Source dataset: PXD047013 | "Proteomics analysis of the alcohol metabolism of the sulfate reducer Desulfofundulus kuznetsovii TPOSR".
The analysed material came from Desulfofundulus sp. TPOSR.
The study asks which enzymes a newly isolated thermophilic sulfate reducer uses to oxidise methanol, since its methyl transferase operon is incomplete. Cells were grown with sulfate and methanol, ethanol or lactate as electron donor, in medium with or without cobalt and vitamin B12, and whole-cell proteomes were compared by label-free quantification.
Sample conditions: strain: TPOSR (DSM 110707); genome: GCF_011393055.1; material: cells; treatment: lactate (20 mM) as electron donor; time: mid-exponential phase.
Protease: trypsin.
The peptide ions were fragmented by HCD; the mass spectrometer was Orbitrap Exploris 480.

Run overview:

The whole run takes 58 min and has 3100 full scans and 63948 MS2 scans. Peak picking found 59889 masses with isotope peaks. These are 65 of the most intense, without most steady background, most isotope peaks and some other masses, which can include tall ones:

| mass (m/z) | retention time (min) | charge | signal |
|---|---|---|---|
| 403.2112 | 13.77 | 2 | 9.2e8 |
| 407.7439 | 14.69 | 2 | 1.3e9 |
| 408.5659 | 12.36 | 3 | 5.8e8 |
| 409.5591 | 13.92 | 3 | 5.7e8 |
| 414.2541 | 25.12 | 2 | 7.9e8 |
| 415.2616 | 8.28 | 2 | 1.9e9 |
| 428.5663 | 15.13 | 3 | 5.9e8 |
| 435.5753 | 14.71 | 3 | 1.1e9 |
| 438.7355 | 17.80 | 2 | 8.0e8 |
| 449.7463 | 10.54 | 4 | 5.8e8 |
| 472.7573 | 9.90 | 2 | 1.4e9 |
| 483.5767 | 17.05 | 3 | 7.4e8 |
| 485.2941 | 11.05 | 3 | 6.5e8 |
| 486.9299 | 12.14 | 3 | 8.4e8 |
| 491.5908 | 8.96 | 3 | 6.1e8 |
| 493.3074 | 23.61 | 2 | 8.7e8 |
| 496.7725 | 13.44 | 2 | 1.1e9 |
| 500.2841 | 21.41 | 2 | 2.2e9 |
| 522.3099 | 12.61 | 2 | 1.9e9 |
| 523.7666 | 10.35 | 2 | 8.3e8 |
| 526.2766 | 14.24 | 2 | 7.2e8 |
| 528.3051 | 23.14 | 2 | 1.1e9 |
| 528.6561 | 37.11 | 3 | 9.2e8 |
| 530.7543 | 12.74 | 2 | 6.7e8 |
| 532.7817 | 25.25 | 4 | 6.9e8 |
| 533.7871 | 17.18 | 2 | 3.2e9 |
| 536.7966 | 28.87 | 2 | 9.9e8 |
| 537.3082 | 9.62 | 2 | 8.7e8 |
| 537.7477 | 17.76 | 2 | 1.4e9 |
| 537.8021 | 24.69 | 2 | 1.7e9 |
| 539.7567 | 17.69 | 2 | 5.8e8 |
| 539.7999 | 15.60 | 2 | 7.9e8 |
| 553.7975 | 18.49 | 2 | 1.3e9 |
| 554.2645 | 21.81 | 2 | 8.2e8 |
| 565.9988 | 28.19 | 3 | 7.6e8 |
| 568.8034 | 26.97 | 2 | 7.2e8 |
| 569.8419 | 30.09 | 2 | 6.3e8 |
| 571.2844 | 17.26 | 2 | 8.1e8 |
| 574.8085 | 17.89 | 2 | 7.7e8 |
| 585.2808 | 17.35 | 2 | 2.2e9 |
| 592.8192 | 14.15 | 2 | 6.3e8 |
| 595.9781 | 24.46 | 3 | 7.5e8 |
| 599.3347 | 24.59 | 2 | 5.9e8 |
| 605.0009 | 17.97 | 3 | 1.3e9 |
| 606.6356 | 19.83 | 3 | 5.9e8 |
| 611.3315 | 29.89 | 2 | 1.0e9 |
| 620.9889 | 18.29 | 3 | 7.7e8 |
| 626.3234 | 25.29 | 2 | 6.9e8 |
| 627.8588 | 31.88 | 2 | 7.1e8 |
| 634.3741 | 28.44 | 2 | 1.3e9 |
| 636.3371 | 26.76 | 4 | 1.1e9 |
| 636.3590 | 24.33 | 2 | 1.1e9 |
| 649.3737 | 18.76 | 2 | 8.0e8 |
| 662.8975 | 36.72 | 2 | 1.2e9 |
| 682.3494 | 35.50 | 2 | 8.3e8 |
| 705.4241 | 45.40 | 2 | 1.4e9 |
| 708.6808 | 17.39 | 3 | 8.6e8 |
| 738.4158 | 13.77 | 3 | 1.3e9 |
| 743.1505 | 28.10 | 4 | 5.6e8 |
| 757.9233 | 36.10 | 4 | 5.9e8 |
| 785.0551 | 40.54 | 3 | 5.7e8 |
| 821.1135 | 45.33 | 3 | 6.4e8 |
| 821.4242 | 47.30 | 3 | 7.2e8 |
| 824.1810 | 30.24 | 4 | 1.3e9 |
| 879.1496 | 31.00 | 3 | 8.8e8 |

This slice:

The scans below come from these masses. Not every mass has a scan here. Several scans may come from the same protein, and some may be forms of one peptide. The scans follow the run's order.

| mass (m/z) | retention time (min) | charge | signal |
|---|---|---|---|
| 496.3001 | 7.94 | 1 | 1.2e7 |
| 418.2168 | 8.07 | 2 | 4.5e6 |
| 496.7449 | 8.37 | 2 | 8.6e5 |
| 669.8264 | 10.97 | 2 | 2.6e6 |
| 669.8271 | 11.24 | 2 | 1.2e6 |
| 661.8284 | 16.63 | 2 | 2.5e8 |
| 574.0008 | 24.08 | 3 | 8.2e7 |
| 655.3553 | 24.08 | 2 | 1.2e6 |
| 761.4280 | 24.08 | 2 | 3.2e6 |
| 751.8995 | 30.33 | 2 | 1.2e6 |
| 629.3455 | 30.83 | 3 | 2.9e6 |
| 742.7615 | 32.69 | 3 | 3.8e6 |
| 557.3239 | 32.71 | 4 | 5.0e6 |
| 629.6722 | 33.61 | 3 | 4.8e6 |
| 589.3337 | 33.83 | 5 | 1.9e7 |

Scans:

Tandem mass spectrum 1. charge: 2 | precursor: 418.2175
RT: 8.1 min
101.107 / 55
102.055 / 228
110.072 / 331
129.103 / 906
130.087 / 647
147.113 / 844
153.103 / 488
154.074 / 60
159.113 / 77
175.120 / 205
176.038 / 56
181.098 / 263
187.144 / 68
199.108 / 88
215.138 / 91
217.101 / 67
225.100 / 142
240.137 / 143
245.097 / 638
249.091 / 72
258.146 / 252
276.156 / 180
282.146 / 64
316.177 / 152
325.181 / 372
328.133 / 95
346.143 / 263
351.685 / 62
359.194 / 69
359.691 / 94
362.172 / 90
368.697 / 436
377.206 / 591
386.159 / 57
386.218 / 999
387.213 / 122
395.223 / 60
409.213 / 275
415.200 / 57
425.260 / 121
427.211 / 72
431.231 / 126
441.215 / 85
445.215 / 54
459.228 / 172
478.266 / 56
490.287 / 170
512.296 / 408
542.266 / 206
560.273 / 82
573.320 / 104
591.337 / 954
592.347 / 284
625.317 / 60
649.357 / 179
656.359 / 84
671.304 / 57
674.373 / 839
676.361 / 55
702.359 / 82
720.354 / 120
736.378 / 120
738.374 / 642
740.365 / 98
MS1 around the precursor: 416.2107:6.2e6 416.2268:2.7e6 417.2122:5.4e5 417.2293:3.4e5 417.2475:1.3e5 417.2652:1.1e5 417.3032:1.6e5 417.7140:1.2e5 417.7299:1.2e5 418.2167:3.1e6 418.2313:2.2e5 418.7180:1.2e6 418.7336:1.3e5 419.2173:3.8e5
Best candidate: PM(+15.99)TITEK
Match confidence: 99%
Protein: 3-isopropylmalate dehydratase large subunit (leuC, A0A1M6E590, Desulfofundulus thermosubterraneus)
Fragment ions:
* 386.218 = p-CH4SO(2+)
* 591.337 = y5
* 129.103 = y1-H2O
* 147.113 = y1
* 674.373 = y6-CH4SO
* 130.087 = y1-NH3
* 738.374 = y6
* 245.097 = b2
* 377.206 = y3
* 409.213 = p-H2O(2+)
* 181.098 = b2-CH4SO
* 346.143 = b3
* 258.146 = y2-H2O
* 102.055 = imm(E)
* 542.266 = b5-H2O
* 276.156 = y2
* 459.228 = b4
* 490.287 = y4
* 431.231 = a4
* 720.354 = y6-H2O
* 573.320 = y5-H2O
* 328.133 = b3-H2O
* 215.138 = TI internal
* 441.215 = b4-H2O
* 560.273 = b5
* 249.091 = M(+15.99)T internal
* 359.194 = y3-H2O
* 187.144 = TI-CO internal
* 217.101 = a2
* 282.146 = b3-CH4SO
* 625.317 = b6-CH4SO
* 671.304 = b6-H2O
* 101.107 = imm(K)

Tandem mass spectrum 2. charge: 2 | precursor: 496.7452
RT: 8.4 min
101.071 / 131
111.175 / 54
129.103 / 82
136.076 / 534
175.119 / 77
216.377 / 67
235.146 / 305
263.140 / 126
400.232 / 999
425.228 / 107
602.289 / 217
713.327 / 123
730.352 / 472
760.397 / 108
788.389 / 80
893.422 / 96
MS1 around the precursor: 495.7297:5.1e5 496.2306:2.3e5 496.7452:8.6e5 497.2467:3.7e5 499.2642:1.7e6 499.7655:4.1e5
Best candidate: VYQSDPGAR
Match confidence: 99%
Protein: 3-isopropylmalate dehydratase large subunit (leuC, A0A1M6E590, Desulfofundulus thermosubterraneus)
Fragment ions:
* 400.232 = y4
* 136.076 = imm(Y)
* 730.352 = y7
* 235.146 = a2
* 602.289 = y6
* 101.071 = imm(Q)
* 263.140 = b2
* 713.327 = y7-NH3
* 893.422 = y8
* 175.119 = y1

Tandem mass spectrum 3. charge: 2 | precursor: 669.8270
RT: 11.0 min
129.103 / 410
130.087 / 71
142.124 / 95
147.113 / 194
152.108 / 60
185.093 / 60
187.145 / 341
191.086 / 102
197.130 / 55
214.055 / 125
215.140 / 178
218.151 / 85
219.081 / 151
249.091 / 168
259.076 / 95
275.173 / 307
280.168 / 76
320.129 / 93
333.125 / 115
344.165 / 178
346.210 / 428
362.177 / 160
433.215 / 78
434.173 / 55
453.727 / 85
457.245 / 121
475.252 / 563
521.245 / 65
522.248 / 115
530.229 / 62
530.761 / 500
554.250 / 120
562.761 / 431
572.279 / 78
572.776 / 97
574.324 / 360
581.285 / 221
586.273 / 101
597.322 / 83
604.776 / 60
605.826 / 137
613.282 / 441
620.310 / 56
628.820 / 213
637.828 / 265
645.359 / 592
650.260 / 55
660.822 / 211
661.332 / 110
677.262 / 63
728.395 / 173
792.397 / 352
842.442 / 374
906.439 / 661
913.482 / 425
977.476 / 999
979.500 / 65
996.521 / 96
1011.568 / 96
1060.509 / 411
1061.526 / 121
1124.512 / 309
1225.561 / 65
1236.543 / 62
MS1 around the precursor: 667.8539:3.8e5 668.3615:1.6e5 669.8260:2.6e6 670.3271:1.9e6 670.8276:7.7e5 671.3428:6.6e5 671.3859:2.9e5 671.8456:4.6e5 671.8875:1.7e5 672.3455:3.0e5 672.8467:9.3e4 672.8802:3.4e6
Best candidate: LTM(+15.99)ANM(+15.99)AVEAGAK
Match confidence: 99%
Protein: a variant or close relative of 3-isopropylmalate dehydratase large subunit (leuC, A0A1M6E590, Desulfofundulus thermosubterraneus)
Fragment ions:
* 977.476 = y10
* 906.439 = y9
* 645.359 = y7
* 475.252 = y5
* 530.761 = y11-CH4SO(2+)
* 613.282 = y12(2+)
* 562.761 = y11(2+)
* 346.210 = y4
* 913.482 = y10-CH4SO
* 1060.509 = y11-CH4SO
* 129.103 = y1-H2O
* 842.442 = y9-CH4SO
* 574.324 = y6
* 792.397 = y8
* 187.145 = a2
* 1124.512 = y11
* 275.173 = y3
* 637.828 = p-CH4SO(2+)
* 581.285 = y12-CH4SO(2+)
* 660.822 = p-H2O(2+)
* 147.113 = y1
* 344.165 = b3-H2O
* 215.140 = b2
* 728.395 = y8-CH4SO
* 249.091 = TM(+15.99) internal
* 362.177 = b3
* 219.081 = M(+15.99)A internal
* 457.245 = y5-H2O
* 554.250 = y11-NH3(2+)
* 333.125 = M(+15.99)AN internal
* 191.086 = M(+15.99)A-CO internal
* 320.129 = TM(+15.99)A internal
* 453.727 = y9(2+)
* 218.151 = y2
* 433.215 = b4
* 130.087 = y1-NH3
* 1225.561 = y12
* 677.262 = b6-NH3
* 530.229 = b5-NH3
* 604.776 = y12-NH3(2+)
* 434.173 = TM(+15.99)AN internal
* 197.130 = b2-H2O

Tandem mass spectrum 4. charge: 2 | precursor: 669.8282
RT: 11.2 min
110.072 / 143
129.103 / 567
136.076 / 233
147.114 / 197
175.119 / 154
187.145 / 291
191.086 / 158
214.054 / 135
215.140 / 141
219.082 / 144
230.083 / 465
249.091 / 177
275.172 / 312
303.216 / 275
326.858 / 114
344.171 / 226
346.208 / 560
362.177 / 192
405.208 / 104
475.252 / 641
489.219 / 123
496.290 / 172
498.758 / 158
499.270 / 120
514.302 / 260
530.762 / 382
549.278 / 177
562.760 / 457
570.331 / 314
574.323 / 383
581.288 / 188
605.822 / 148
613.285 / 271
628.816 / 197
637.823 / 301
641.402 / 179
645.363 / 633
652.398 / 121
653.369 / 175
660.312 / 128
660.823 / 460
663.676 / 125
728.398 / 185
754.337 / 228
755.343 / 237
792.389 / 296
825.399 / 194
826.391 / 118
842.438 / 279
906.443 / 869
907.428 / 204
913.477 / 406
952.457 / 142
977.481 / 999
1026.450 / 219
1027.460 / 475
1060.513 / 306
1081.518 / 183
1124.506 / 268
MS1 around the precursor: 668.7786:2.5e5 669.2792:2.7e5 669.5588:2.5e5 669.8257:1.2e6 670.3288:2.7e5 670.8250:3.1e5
Best candidate: LTM(+15.99)SNMAVEAGAK
Match confidence: 99%
Protein: 3-isopropylmalate dehydratase large subunit (leuC, A0A1M6E590, Desulfofundulus thermosubterraneus)
Fragment ions:
* 977.481 = y10
* 475.252 = y5
* 645.363 = y7
* 129.103 = y1-H2O
* 346.208 = y4
* 660.823 = p-H2O(2+)
* 562.760 = y11(2+)
* 574.323 = y6
* 530.762 = y11-CH4SO(2+)
* 275.172 = y3
* 1060.513 = y11-CH4SO
* 187.145 = a2
* 613.285 = y12(2+)
* 1124.506 = y11
* 344.171 = b3-H2O
* 147.114 = y1
* 362.177 = b3
* 581.288 = y12-CH4SO(2+)
* 215.140 = b2

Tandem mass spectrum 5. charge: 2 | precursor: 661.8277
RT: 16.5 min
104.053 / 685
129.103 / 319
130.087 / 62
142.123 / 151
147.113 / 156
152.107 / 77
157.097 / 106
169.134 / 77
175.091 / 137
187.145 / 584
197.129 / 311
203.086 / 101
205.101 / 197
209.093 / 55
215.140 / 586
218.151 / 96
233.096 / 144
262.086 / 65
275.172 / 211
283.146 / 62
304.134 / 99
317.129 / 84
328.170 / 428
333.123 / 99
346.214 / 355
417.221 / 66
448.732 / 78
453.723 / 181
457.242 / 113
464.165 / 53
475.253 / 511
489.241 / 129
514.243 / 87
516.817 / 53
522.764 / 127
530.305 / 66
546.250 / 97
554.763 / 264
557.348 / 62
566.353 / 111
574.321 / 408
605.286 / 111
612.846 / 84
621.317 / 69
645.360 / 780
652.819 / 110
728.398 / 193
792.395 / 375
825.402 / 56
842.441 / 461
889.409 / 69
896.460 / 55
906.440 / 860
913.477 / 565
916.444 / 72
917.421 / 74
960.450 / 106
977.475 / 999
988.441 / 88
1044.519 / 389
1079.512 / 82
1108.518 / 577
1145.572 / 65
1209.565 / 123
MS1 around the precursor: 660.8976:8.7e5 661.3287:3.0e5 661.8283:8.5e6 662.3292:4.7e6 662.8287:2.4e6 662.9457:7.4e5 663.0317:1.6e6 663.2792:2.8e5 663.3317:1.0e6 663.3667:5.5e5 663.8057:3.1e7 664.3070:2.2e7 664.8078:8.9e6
Compared with scan 3, the neutral mass is about 16.00 Da lighter. Shared peaks include that scan's y4, y5, y6, y7, y8, y9, y9(2+) and y10. Shifted by that mass, divided by the ion's charge: scan 3's b4 to 417.221, y11 to 1108.518, y11(2+) to 554.763, y12 to 1209.565, y12(2+) to 605.286.
Best candidate: LTMANM(+15.99)AVEAGAK
Match confidence: 99%
Protein: a variant or close relative of 3-isopropylmalate dehydratase large subunit (leuC, A0A1M6E590, Desulfofundulus thermosubterraneus)
Fragment ions:
* 977.475 = y10
* 906.440 = y9
* 645.360 = y7
* 104.053 = imm(M)
* 215.140 = b2
* 187.145 = a2
* 1108.518 = y11
* 913.477 = y10-CH4SO
* 475.253 = y5
* 842.441 = y9-CH4SO
* 328.170 = b3-H2O
* 574.321 = y6
* 1044.519 = y11-CH4SO
* 792.395 = y8
* 346.214 = y4
* 129.103 = y1-H2O
* 197.129 = b2-H2O
* 554.763 = y11(2+)
* 275.172 = y3
* 205.101 = TM-CO internal
* 728.398 = y8-CH4SO
* 453.723 = y9(2+)
* 147.113 = y1
* 233.096 = TM internal
* 175.091 = MA-CO internal
* 489.241 = y10(2+)
* 522.764 = y11-CH4SO(2+)
* 1209.565 = y12
* 457.242 = y5-H2O
* 605.286 = y12(2+)
* 652.819 = p-H2O(2+)
* 960.450 = y10-NH3
* 203.086 = MA internal
* 304.134 = TMA internal
* 333.123 = ANM(+15.99) internal
* 546.250 = y11-NH3(2+)
* 218.151 = y2
* 317.129 = MAN internal
* 889.409 = y9-NH3
* 417.221 = b4
* 1145.572 = y12-CH4SO
* 262.086 = NM(+15.99) internal
* 130.087 = y1-NH3
* 464.165 = MANM(+15.99) internal

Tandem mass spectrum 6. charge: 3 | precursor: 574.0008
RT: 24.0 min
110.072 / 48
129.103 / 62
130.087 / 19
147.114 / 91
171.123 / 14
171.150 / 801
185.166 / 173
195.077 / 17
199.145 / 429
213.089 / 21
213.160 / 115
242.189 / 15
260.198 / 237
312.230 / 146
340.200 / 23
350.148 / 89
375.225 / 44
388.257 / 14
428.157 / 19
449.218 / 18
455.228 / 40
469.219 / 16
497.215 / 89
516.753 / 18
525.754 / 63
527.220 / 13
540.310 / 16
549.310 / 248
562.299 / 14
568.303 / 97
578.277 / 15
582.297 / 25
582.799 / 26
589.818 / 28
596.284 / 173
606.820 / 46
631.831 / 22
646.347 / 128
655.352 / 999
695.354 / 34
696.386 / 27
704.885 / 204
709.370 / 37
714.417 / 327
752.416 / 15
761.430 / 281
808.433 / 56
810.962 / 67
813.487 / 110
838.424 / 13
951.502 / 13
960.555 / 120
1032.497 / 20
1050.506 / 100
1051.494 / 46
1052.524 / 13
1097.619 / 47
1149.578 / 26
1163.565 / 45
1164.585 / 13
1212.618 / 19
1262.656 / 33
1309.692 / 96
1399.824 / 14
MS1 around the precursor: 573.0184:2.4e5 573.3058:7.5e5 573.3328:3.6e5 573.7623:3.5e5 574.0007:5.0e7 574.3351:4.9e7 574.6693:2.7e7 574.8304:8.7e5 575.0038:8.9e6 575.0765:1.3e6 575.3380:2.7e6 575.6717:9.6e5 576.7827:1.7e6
Best candidate: VVLVPDHFVPNKDIK
Match confidence: 99%
Protein: 3-isopropylmalate dehydratase large subunit (leuC, A0A1M6E590, Desulfofundulus thermosubterraneus)
Fragment ions:
* 655.352 = y11(2+)
* 171.150 = a2
* 199.145 = b2
* 714.417 = y6
* 761.430 = y13(2+)
* 549.310 = y9(2+)
* 260.198 = y2
* 704.885 = y12(2+)
* 185.166 = VL-CO internal
* 596.284 = PDHFV internal
* 312.230 = b3
* 646.347 = y11-H2O(2+)
* 960.555 = y8
* 213.160 = VL internal
* 813.487 = y7
* 1309.692 = y11
* 147.114 = y1
* 350.148 = PDH internal
* 497.215 = PDHF internal
* 810.962 = y14(2+)
* 129.103 = y1-H2O
* 110.072 = imm(H)
* 1097.619 = y9
* 606.820 = y10(2+)
* 375.225 = y3
* 455.228 = PNKD internal
* 340.200 = PNK internal
* 213.089 = PD internal
* 130.087 = y1-NH3
* 449.218 = VPDH internal
* 540.310 = y9-H2O(2+)
* 752.416 = y13-H2O(2+)
* 242.189 = y2-H2O

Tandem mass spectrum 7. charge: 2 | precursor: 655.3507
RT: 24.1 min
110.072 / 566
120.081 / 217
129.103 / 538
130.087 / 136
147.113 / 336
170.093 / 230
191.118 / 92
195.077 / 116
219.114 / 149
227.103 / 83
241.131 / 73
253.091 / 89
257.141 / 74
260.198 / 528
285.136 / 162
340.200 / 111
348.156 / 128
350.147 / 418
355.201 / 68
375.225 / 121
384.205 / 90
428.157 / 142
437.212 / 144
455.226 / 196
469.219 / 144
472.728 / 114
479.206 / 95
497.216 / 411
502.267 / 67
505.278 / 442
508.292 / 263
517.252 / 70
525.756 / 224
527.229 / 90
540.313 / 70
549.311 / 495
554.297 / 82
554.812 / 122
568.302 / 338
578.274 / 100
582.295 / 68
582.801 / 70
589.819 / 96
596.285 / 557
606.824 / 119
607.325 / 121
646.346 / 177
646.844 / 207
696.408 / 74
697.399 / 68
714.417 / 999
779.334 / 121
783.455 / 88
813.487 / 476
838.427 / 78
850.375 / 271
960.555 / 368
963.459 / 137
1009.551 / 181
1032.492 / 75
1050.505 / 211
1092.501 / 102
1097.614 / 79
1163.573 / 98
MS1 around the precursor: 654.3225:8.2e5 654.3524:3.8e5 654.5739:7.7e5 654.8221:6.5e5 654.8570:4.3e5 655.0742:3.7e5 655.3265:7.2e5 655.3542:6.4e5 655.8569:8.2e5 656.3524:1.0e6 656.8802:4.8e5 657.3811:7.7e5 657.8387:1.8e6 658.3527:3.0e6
Compared with scan 6, the neutral mass is about 410.29 Da lighter. The two peak together, so the shorter may have broken off the longer in the ion source. Recurring here: that scan's y2, y3, y6, y7, y8, y9, y9(2+) and y10(2+).
Best candidate: PDHFVPNKDIK
Match confidence: 99%
Protein: 3-isopropylmalate dehydratase large subunit (leuC, A0A1M6E590, Desulfofundulus thermosubterraneus)
Fragment ions:
* 714.417 = y6
* 110.072 = imm(H)
* 596.285 = b5
* 129.103 = y1-H2O
* 260.198 = y2
* 549.311 = y9(2+)
* 813.487 = y7
* 350.147 = b3
* 497.216 = b4
* 960.555 = y8
* 147.113 = y1
* 525.756 = b9(2+)
* 120.081 = imm(F)
* 1050.505 = b9
* 646.844 = p-NH3(2+)
* 455.226 = PNKD internal
* 646.346 = p-H2O(2+)
* 285.136 = HF internal
* 469.219 = a4
* 130.087 = y1-NH3
* 607.325 = y10(2+) M+1
* 375.225 = y3
* 606.824 = y10(2+)
* 195.077 = b2-H2O
* 340.200 = PNK internal
* 578.274 = b5-H2O
* 479.206 = b4-H2O
* 384.205 = HFV internal
* 1097.614 = y9
* 1032.492 = b9-H2O
* 257.141 = HF-CO internal
* 696.408 = y6-H2O
* 582.801 = b10(2+) M+1
* 582.295 = b10(2+)

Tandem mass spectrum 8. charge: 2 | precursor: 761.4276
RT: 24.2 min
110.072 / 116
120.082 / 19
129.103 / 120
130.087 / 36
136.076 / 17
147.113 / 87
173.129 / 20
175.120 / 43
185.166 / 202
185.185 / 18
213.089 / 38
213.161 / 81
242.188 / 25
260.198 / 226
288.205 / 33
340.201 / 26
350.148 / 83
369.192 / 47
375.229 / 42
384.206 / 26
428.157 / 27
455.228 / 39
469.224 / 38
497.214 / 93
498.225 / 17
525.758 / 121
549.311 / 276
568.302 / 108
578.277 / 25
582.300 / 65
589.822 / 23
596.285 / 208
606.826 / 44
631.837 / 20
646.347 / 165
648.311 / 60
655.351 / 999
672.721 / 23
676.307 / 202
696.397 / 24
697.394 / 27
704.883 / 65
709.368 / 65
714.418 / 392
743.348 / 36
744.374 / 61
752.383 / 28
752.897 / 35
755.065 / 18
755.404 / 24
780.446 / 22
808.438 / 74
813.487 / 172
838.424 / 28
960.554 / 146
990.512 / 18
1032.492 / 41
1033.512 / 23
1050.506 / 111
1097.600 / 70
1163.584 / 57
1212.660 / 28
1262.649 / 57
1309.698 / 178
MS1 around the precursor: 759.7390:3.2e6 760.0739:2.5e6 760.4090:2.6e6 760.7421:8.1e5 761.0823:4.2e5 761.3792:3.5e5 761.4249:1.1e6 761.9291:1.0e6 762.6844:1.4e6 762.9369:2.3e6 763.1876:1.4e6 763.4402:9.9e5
Compared with scan 6, the neutral mass is about 198.14 Da lighter. The two peak together, so the shorter may have broken off the longer in the ion source. Shared peaks include that scan's y6, y7, y8, y9(2+), y10(2+), y11, y11(2+) and y12(2+).
Best candidate: LVPDHFVPNKDIK
Match confidence: 99%
Protein: 3-isopropylmalate dehydratase large subunit (leuC, A0A1M6E590, Desulfofundulus thermosubterraneus)
Fragment ions:
* 655.351 = y11(2+)
* 714.418 = y6
* 549.311 = y9(2+)
* 260.198 = y2
* 596.285 = PDHFV internal
* 185.166 = a2
* 1309.698 = y11
* 813.487 = y7
* 646.347 = y11-H2O(2+)
* 960.554 = y8
* 129.103 = y1-H2O
* 110.072 = imm(H)
* 497.214 = PDHF internal
* 147.113 = y1
* 350.148 = PDH internal
* 213.161 = b2
* 808.438 = b7
* 709.368 = b6
* 704.883 = y12(2+)
* 1262.649 = b11
* 606.826 = y10(2+)
* 375.229 = y3
* 455.228 = PNKD internal
* 213.089 = PD internal
* 130.087 = y1-NH3
* 697.394 = y6-NH3
* 384.206 = HFV internal
* 340.201 = PNK internal
* 242.188 = y2-H2O
* 780.446 = a7
* 631.837 = b11(2+)
* 120.082 = imm(F)

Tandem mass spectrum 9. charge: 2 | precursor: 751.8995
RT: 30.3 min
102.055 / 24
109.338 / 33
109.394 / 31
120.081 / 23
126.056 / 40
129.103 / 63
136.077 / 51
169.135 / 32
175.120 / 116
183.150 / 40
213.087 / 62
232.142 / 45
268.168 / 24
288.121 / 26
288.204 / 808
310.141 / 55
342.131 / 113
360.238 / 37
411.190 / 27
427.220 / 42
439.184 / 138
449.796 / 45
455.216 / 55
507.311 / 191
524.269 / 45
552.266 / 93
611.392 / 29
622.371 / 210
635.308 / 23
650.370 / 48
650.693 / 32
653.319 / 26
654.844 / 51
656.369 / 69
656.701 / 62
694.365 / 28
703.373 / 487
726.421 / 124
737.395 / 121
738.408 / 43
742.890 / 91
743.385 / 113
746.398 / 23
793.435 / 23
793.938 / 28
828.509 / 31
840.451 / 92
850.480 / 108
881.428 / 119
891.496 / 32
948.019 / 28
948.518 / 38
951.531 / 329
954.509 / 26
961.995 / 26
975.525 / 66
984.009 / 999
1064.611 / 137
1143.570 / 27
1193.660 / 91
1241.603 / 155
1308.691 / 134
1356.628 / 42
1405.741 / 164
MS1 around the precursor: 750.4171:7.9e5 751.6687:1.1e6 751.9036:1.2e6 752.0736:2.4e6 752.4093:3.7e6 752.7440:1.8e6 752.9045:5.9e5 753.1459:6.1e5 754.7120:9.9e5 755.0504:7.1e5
Best candidate: PPDEITLDYVKGR
Match confidence: 99%
Protein: 3-isopropylmalate dehydratase large subunit (leuC, A0A1M6E590, Desulfofundulus thermosubterraneus)
Fragment ions:
* 703.373 = y12(2+)
* 951.531 = y8
* 622.371 = y5
* 1405.741 = y12
* 439.184 = b4
* 1064.611 = y9
* 1308.691 = y11
* 737.395 = y6
* 881.428 = b8
* 175.120 = y1
* 342.131 = PDE internal
* 743.385 = p-NH3(2+)
* 850.480 = y7
* 552.266 = b5
* 1193.660 = y10
* 742.890 = p-H2O(2+)
* 213.087 = PD internal
* 455.216 = PDEI internal
* 310.141 = b3
* 654.844 = y11(2+)
* 136.077 = imm(Y)
* 232.142 = y2
* 360.238 = y3
* 694.365 = y12-H2O(2+)
* 411.190 = a4
* 1143.570 = b10
* 653.319 = b6
* 102.055 = imm(E)
* 635.308 = b6-H2O

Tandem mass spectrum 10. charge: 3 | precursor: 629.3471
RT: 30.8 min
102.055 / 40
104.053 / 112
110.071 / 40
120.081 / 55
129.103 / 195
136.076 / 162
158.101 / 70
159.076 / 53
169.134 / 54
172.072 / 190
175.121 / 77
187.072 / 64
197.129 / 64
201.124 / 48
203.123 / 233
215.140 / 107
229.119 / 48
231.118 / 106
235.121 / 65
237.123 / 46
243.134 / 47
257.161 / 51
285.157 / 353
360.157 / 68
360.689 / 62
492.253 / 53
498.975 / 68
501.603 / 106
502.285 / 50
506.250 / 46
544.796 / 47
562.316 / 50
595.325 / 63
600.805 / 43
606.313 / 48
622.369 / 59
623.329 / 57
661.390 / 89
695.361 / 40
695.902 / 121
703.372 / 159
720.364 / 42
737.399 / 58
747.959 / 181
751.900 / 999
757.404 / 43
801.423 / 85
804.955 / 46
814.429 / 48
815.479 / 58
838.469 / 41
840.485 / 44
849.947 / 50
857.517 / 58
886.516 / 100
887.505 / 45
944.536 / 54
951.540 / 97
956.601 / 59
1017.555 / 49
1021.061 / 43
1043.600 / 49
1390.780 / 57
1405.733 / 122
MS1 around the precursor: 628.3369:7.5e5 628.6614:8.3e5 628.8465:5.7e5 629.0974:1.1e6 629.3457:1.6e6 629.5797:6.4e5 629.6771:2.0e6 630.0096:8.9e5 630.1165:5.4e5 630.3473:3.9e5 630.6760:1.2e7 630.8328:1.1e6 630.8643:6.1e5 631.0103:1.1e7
Compared with scan 9, this peptide measures about 383.24 Da heavier. Recurring here: scan 9's y1, y5, y6, y8, y12 and y12(2+).
Best candidate: NGIVPPDEITLDYVKGR
Match confidence: 90%
Protein: 3-isopropylmalate dehydratase large subunit (leuC, A0A1M6E590, Desulfofundulus thermosubterraneus)
Fragment ions:
* 751.900 = y13(2+)
* 285.157 = b3
* 172.072 = b2
* 136.076 = imm(Y)
* 703.372 = y12(2+)
* 1405.733 = y12
* 215.140 = IT internal
* 951.540 = y8
* 801.423 = y14(2+)
* 175.121 = y1
* 197.129 = VP internal
* 360.689 = y6-NH3(2+)
* 622.369 = y5
* 737.399 = y6
* 623.329 = p-H2O(3+)
* 169.134 = VP-CO internal
* 257.161 = a3
* 201.124 = LD-CO internal
* 229.119 = LD internal
* 243.134 = EI internal
* 720.364 = y6-NH3
* 102.055 = imm(E)

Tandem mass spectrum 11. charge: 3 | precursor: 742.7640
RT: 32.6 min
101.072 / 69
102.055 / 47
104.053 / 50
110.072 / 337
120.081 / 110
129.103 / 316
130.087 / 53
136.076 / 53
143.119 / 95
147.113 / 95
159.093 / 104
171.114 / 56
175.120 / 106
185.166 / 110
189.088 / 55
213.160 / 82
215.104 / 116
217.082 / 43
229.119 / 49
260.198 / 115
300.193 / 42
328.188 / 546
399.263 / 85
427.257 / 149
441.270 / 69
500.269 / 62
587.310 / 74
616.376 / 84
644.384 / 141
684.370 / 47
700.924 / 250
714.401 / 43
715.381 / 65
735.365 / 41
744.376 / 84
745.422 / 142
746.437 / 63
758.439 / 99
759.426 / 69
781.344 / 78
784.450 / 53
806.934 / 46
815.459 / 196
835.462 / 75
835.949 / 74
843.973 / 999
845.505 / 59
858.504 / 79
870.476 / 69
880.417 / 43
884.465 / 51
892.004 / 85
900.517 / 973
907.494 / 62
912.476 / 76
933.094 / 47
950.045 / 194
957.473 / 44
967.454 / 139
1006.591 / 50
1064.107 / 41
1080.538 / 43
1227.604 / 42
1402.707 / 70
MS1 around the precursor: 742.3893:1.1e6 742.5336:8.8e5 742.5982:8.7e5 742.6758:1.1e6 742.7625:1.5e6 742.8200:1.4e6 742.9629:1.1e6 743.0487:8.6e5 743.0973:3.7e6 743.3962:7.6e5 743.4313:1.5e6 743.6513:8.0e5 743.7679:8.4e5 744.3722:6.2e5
Best candidate: VDLVLGNDITAPVAIKEFRR
Match confidence: 99%
Protein: 3-isopropylmalate dehydratase large subunit (leuC, A0A1M6E590, Desulfofundulus thermosubterraneus)
Fragment ions:
* 843.973 = y15(2+)
* 900.517 = y16(2+)
* 328.188 = b3
* 700.924 = y12(2+)
* 815.459 = y14(2+)
* 950.045 = y17(2+)
* 427.257 = b4
* 644.384 = y11(2+)
* 215.104 = b2
* 120.081 = imm(F)
* 185.166 = LV-CO internal
* 175.120 = y1
* 758.439 = y13(2+)
* 143.119 = LG-CO internal
* 399.263 = a4
* 892.004 = y16-NH3(2+)
* 213.160 = LV internal
* 835.462 = y15-NH3(2+)
* 441.270 = DLVL internal
* 171.114 = LG internal
* 1006.591 = y18(2+)
* 229.119 = DL internal
* 102.055 = imm(E)
* 300.193 = a3
* 1064.107 = y19(2+)

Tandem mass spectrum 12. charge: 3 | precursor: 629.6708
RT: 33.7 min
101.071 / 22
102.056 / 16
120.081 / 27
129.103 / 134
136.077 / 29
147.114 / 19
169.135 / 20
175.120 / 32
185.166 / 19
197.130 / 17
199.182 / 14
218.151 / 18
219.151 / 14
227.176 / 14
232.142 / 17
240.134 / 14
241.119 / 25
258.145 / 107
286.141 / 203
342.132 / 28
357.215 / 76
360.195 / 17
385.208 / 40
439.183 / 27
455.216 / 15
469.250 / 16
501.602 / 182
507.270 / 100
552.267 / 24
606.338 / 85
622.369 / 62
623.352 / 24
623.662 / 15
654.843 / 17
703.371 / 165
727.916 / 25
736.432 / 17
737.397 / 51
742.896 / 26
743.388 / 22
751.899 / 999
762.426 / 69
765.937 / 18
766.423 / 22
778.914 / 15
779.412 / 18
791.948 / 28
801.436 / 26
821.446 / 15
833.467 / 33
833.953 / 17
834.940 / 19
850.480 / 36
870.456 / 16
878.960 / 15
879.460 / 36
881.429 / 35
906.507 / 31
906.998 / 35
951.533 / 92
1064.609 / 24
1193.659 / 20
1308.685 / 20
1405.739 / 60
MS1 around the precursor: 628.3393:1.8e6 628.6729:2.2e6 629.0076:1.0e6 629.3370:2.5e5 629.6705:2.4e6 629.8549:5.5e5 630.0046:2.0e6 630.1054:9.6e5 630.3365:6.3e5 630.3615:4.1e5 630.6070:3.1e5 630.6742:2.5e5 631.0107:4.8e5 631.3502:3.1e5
Against scan 10, this peptide measures about 0.97 Da heavier. The peaks in common include that scan's y1, y5, y6, y8, y12, y12(2+), y13(2+) and y14(2+).
Best candidate: N(+0.98)GIVPPDEITLDYVKGR
Match confidence: 95%
Protein: 3-isopropylmalate dehydratase large subunit (leuC, A0A1M6E590, Desulfofundulus thermosubterraneus)
Fragment ions:
* 751.899 = y13(2+)
* 286.141 = b3
* 703.371 = y12(2+)
* 258.145 = a3
* 951.533 = y8
* 357.215 = a4
* 622.369 = y5
* 1405.739 = y12
* 737.397 = y6
* 385.208 = b4
* 850.480 = y7
* 175.120 = y1
* 136.077 = imm(Y)
* 342.132 = PDE internal
* 439.183 = PPDE internal
* 801.436 = y14(2+)
* 742.896 = y13-H2O(2+)
* 1064.609 = y9
* 552.267 = PPDEI internal
* 743.388 = y13-NH3(2+)
* 1308.685 = y11
* 169.135 = VP-CO internal
* 1193.659 = y10
* 654.843 = y11(2+)
* 232.142 = y2
* 360.195 = y6-H2O(2+)
* 197.130 = VP internal
* 102.056 = imm(E)
* 623.662 = p-H2O(3+)
* 455.216 = PDEI internal

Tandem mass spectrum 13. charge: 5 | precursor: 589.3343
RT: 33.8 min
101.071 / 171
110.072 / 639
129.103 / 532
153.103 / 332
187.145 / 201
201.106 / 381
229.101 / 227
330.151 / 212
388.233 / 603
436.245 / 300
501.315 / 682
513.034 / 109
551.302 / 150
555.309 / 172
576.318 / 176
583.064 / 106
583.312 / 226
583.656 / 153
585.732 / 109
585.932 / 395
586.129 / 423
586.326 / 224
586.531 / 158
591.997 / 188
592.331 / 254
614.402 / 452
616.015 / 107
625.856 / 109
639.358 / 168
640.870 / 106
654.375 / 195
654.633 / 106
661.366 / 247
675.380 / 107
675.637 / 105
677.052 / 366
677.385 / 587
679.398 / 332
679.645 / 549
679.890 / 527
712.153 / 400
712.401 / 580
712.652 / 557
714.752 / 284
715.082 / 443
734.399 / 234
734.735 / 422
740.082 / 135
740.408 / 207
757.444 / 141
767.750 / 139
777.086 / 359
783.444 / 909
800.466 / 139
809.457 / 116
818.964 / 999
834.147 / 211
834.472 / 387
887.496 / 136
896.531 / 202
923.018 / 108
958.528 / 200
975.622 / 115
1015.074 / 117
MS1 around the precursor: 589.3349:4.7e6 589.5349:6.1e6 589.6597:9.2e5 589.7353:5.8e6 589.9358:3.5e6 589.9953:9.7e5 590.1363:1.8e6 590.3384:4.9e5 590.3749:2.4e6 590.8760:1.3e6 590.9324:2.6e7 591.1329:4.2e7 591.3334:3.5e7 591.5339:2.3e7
Best candidate: PMTITEKILAAHAGLDRVEPGQLINVR
Match confidence: 99%
Protein: 3-isopropylmalate dehydratase large subunit (leuC, A0A1M6E590, Desulfofundulus thermosubterraneus)
Fragment ions:
* 818.964 = y15(2+)
* 783.444 = y14(2+)
* 501.315 = y4
* 110.072 = imm(H)
* 388.233 = y3
* 677.385 = y19(3+) M+1
* 614.402 = y5
* 715.082 = y20(3+) M+1
* 586.129 = p-NH3(5+) M+1
* 734.735 = b21(3+) M+1
* 585.932 = p-NH3(5+)
* 201.106 = a2
* 677.052 = y19(3+)
* 777.086 = b22(3+)
* 436.245 = b12(3+)
* 714.752 = y20(3+)
* 592.331 = y16(3+) M+1
* 734.399 = b21(3+)
* 229.101 = b2
* 586.326 = p-NH3(5+) M+2
* 330.151 = b3
* 834.147 = y23(3+)
* 896.531 = y8
* 958.528 = y18(2+)
* 591.997 = y16(3+)
* 101.071 = imm(Q)
* 639.358 = y18(3+)
* 586.531 = p-NH3(5+) M+3
* 757.444 = y21(3+)
* 800.466 = y22(3+)
* 887.496 = y16(2+)
* 1015.074 = y19(2+)
* 585.732 = p-H2O(5+)
* 923.018 = y17(2+)
* 640.870 = y11(2+)

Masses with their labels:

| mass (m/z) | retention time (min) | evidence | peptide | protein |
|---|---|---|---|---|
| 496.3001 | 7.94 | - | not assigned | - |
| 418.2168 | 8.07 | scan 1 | PM(+15.99)TITEK | leuC |
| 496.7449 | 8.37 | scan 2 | VYQSDPGAR | leuC |
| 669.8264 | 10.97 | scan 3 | LTM(+15.99)ANM(+15.99)AVEAGAK | a variant or close relative of leuC |
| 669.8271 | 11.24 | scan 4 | LTM(+15.99)SNMAVEAGAK | leuC |
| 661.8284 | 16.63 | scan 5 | LTMANM(+15.99)AVEAGAK | a variant or close relative of leuC |
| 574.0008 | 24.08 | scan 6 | VVLVPDHFVPNKDIK | leuC |
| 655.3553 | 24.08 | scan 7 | PDHFVPNKDIK | leuC |
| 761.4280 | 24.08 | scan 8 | LVPDHFVPNKDIK | leuC |
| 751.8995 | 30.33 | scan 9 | PPDEITLDYVKGR | leuC |
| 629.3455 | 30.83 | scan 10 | NGIVPPDEITLDYVKGR | leuC |
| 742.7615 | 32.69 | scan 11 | VDLVLGNDITAPVAIKEFRR | leuC |
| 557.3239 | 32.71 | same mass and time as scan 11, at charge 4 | VDLVLGNDITAPVAIKEFRR | leuC |
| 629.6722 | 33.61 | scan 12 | N(+0.98)GIVPPDEITLDYVKGR | leuC |
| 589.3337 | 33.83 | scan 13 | PMTITEKILAAHAGLDRVEPGQLINVR | leuC |

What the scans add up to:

- Scans 1, 2, 3, 4, 5, 6, 7, 8, 9, 10, 11, 12 and 13: 11 peptides of 3-isopropylmalate dehydratase large subunit (leuC, A0A1M6E590, Desulfofundulus thermosubterraneus) or of its close relatives.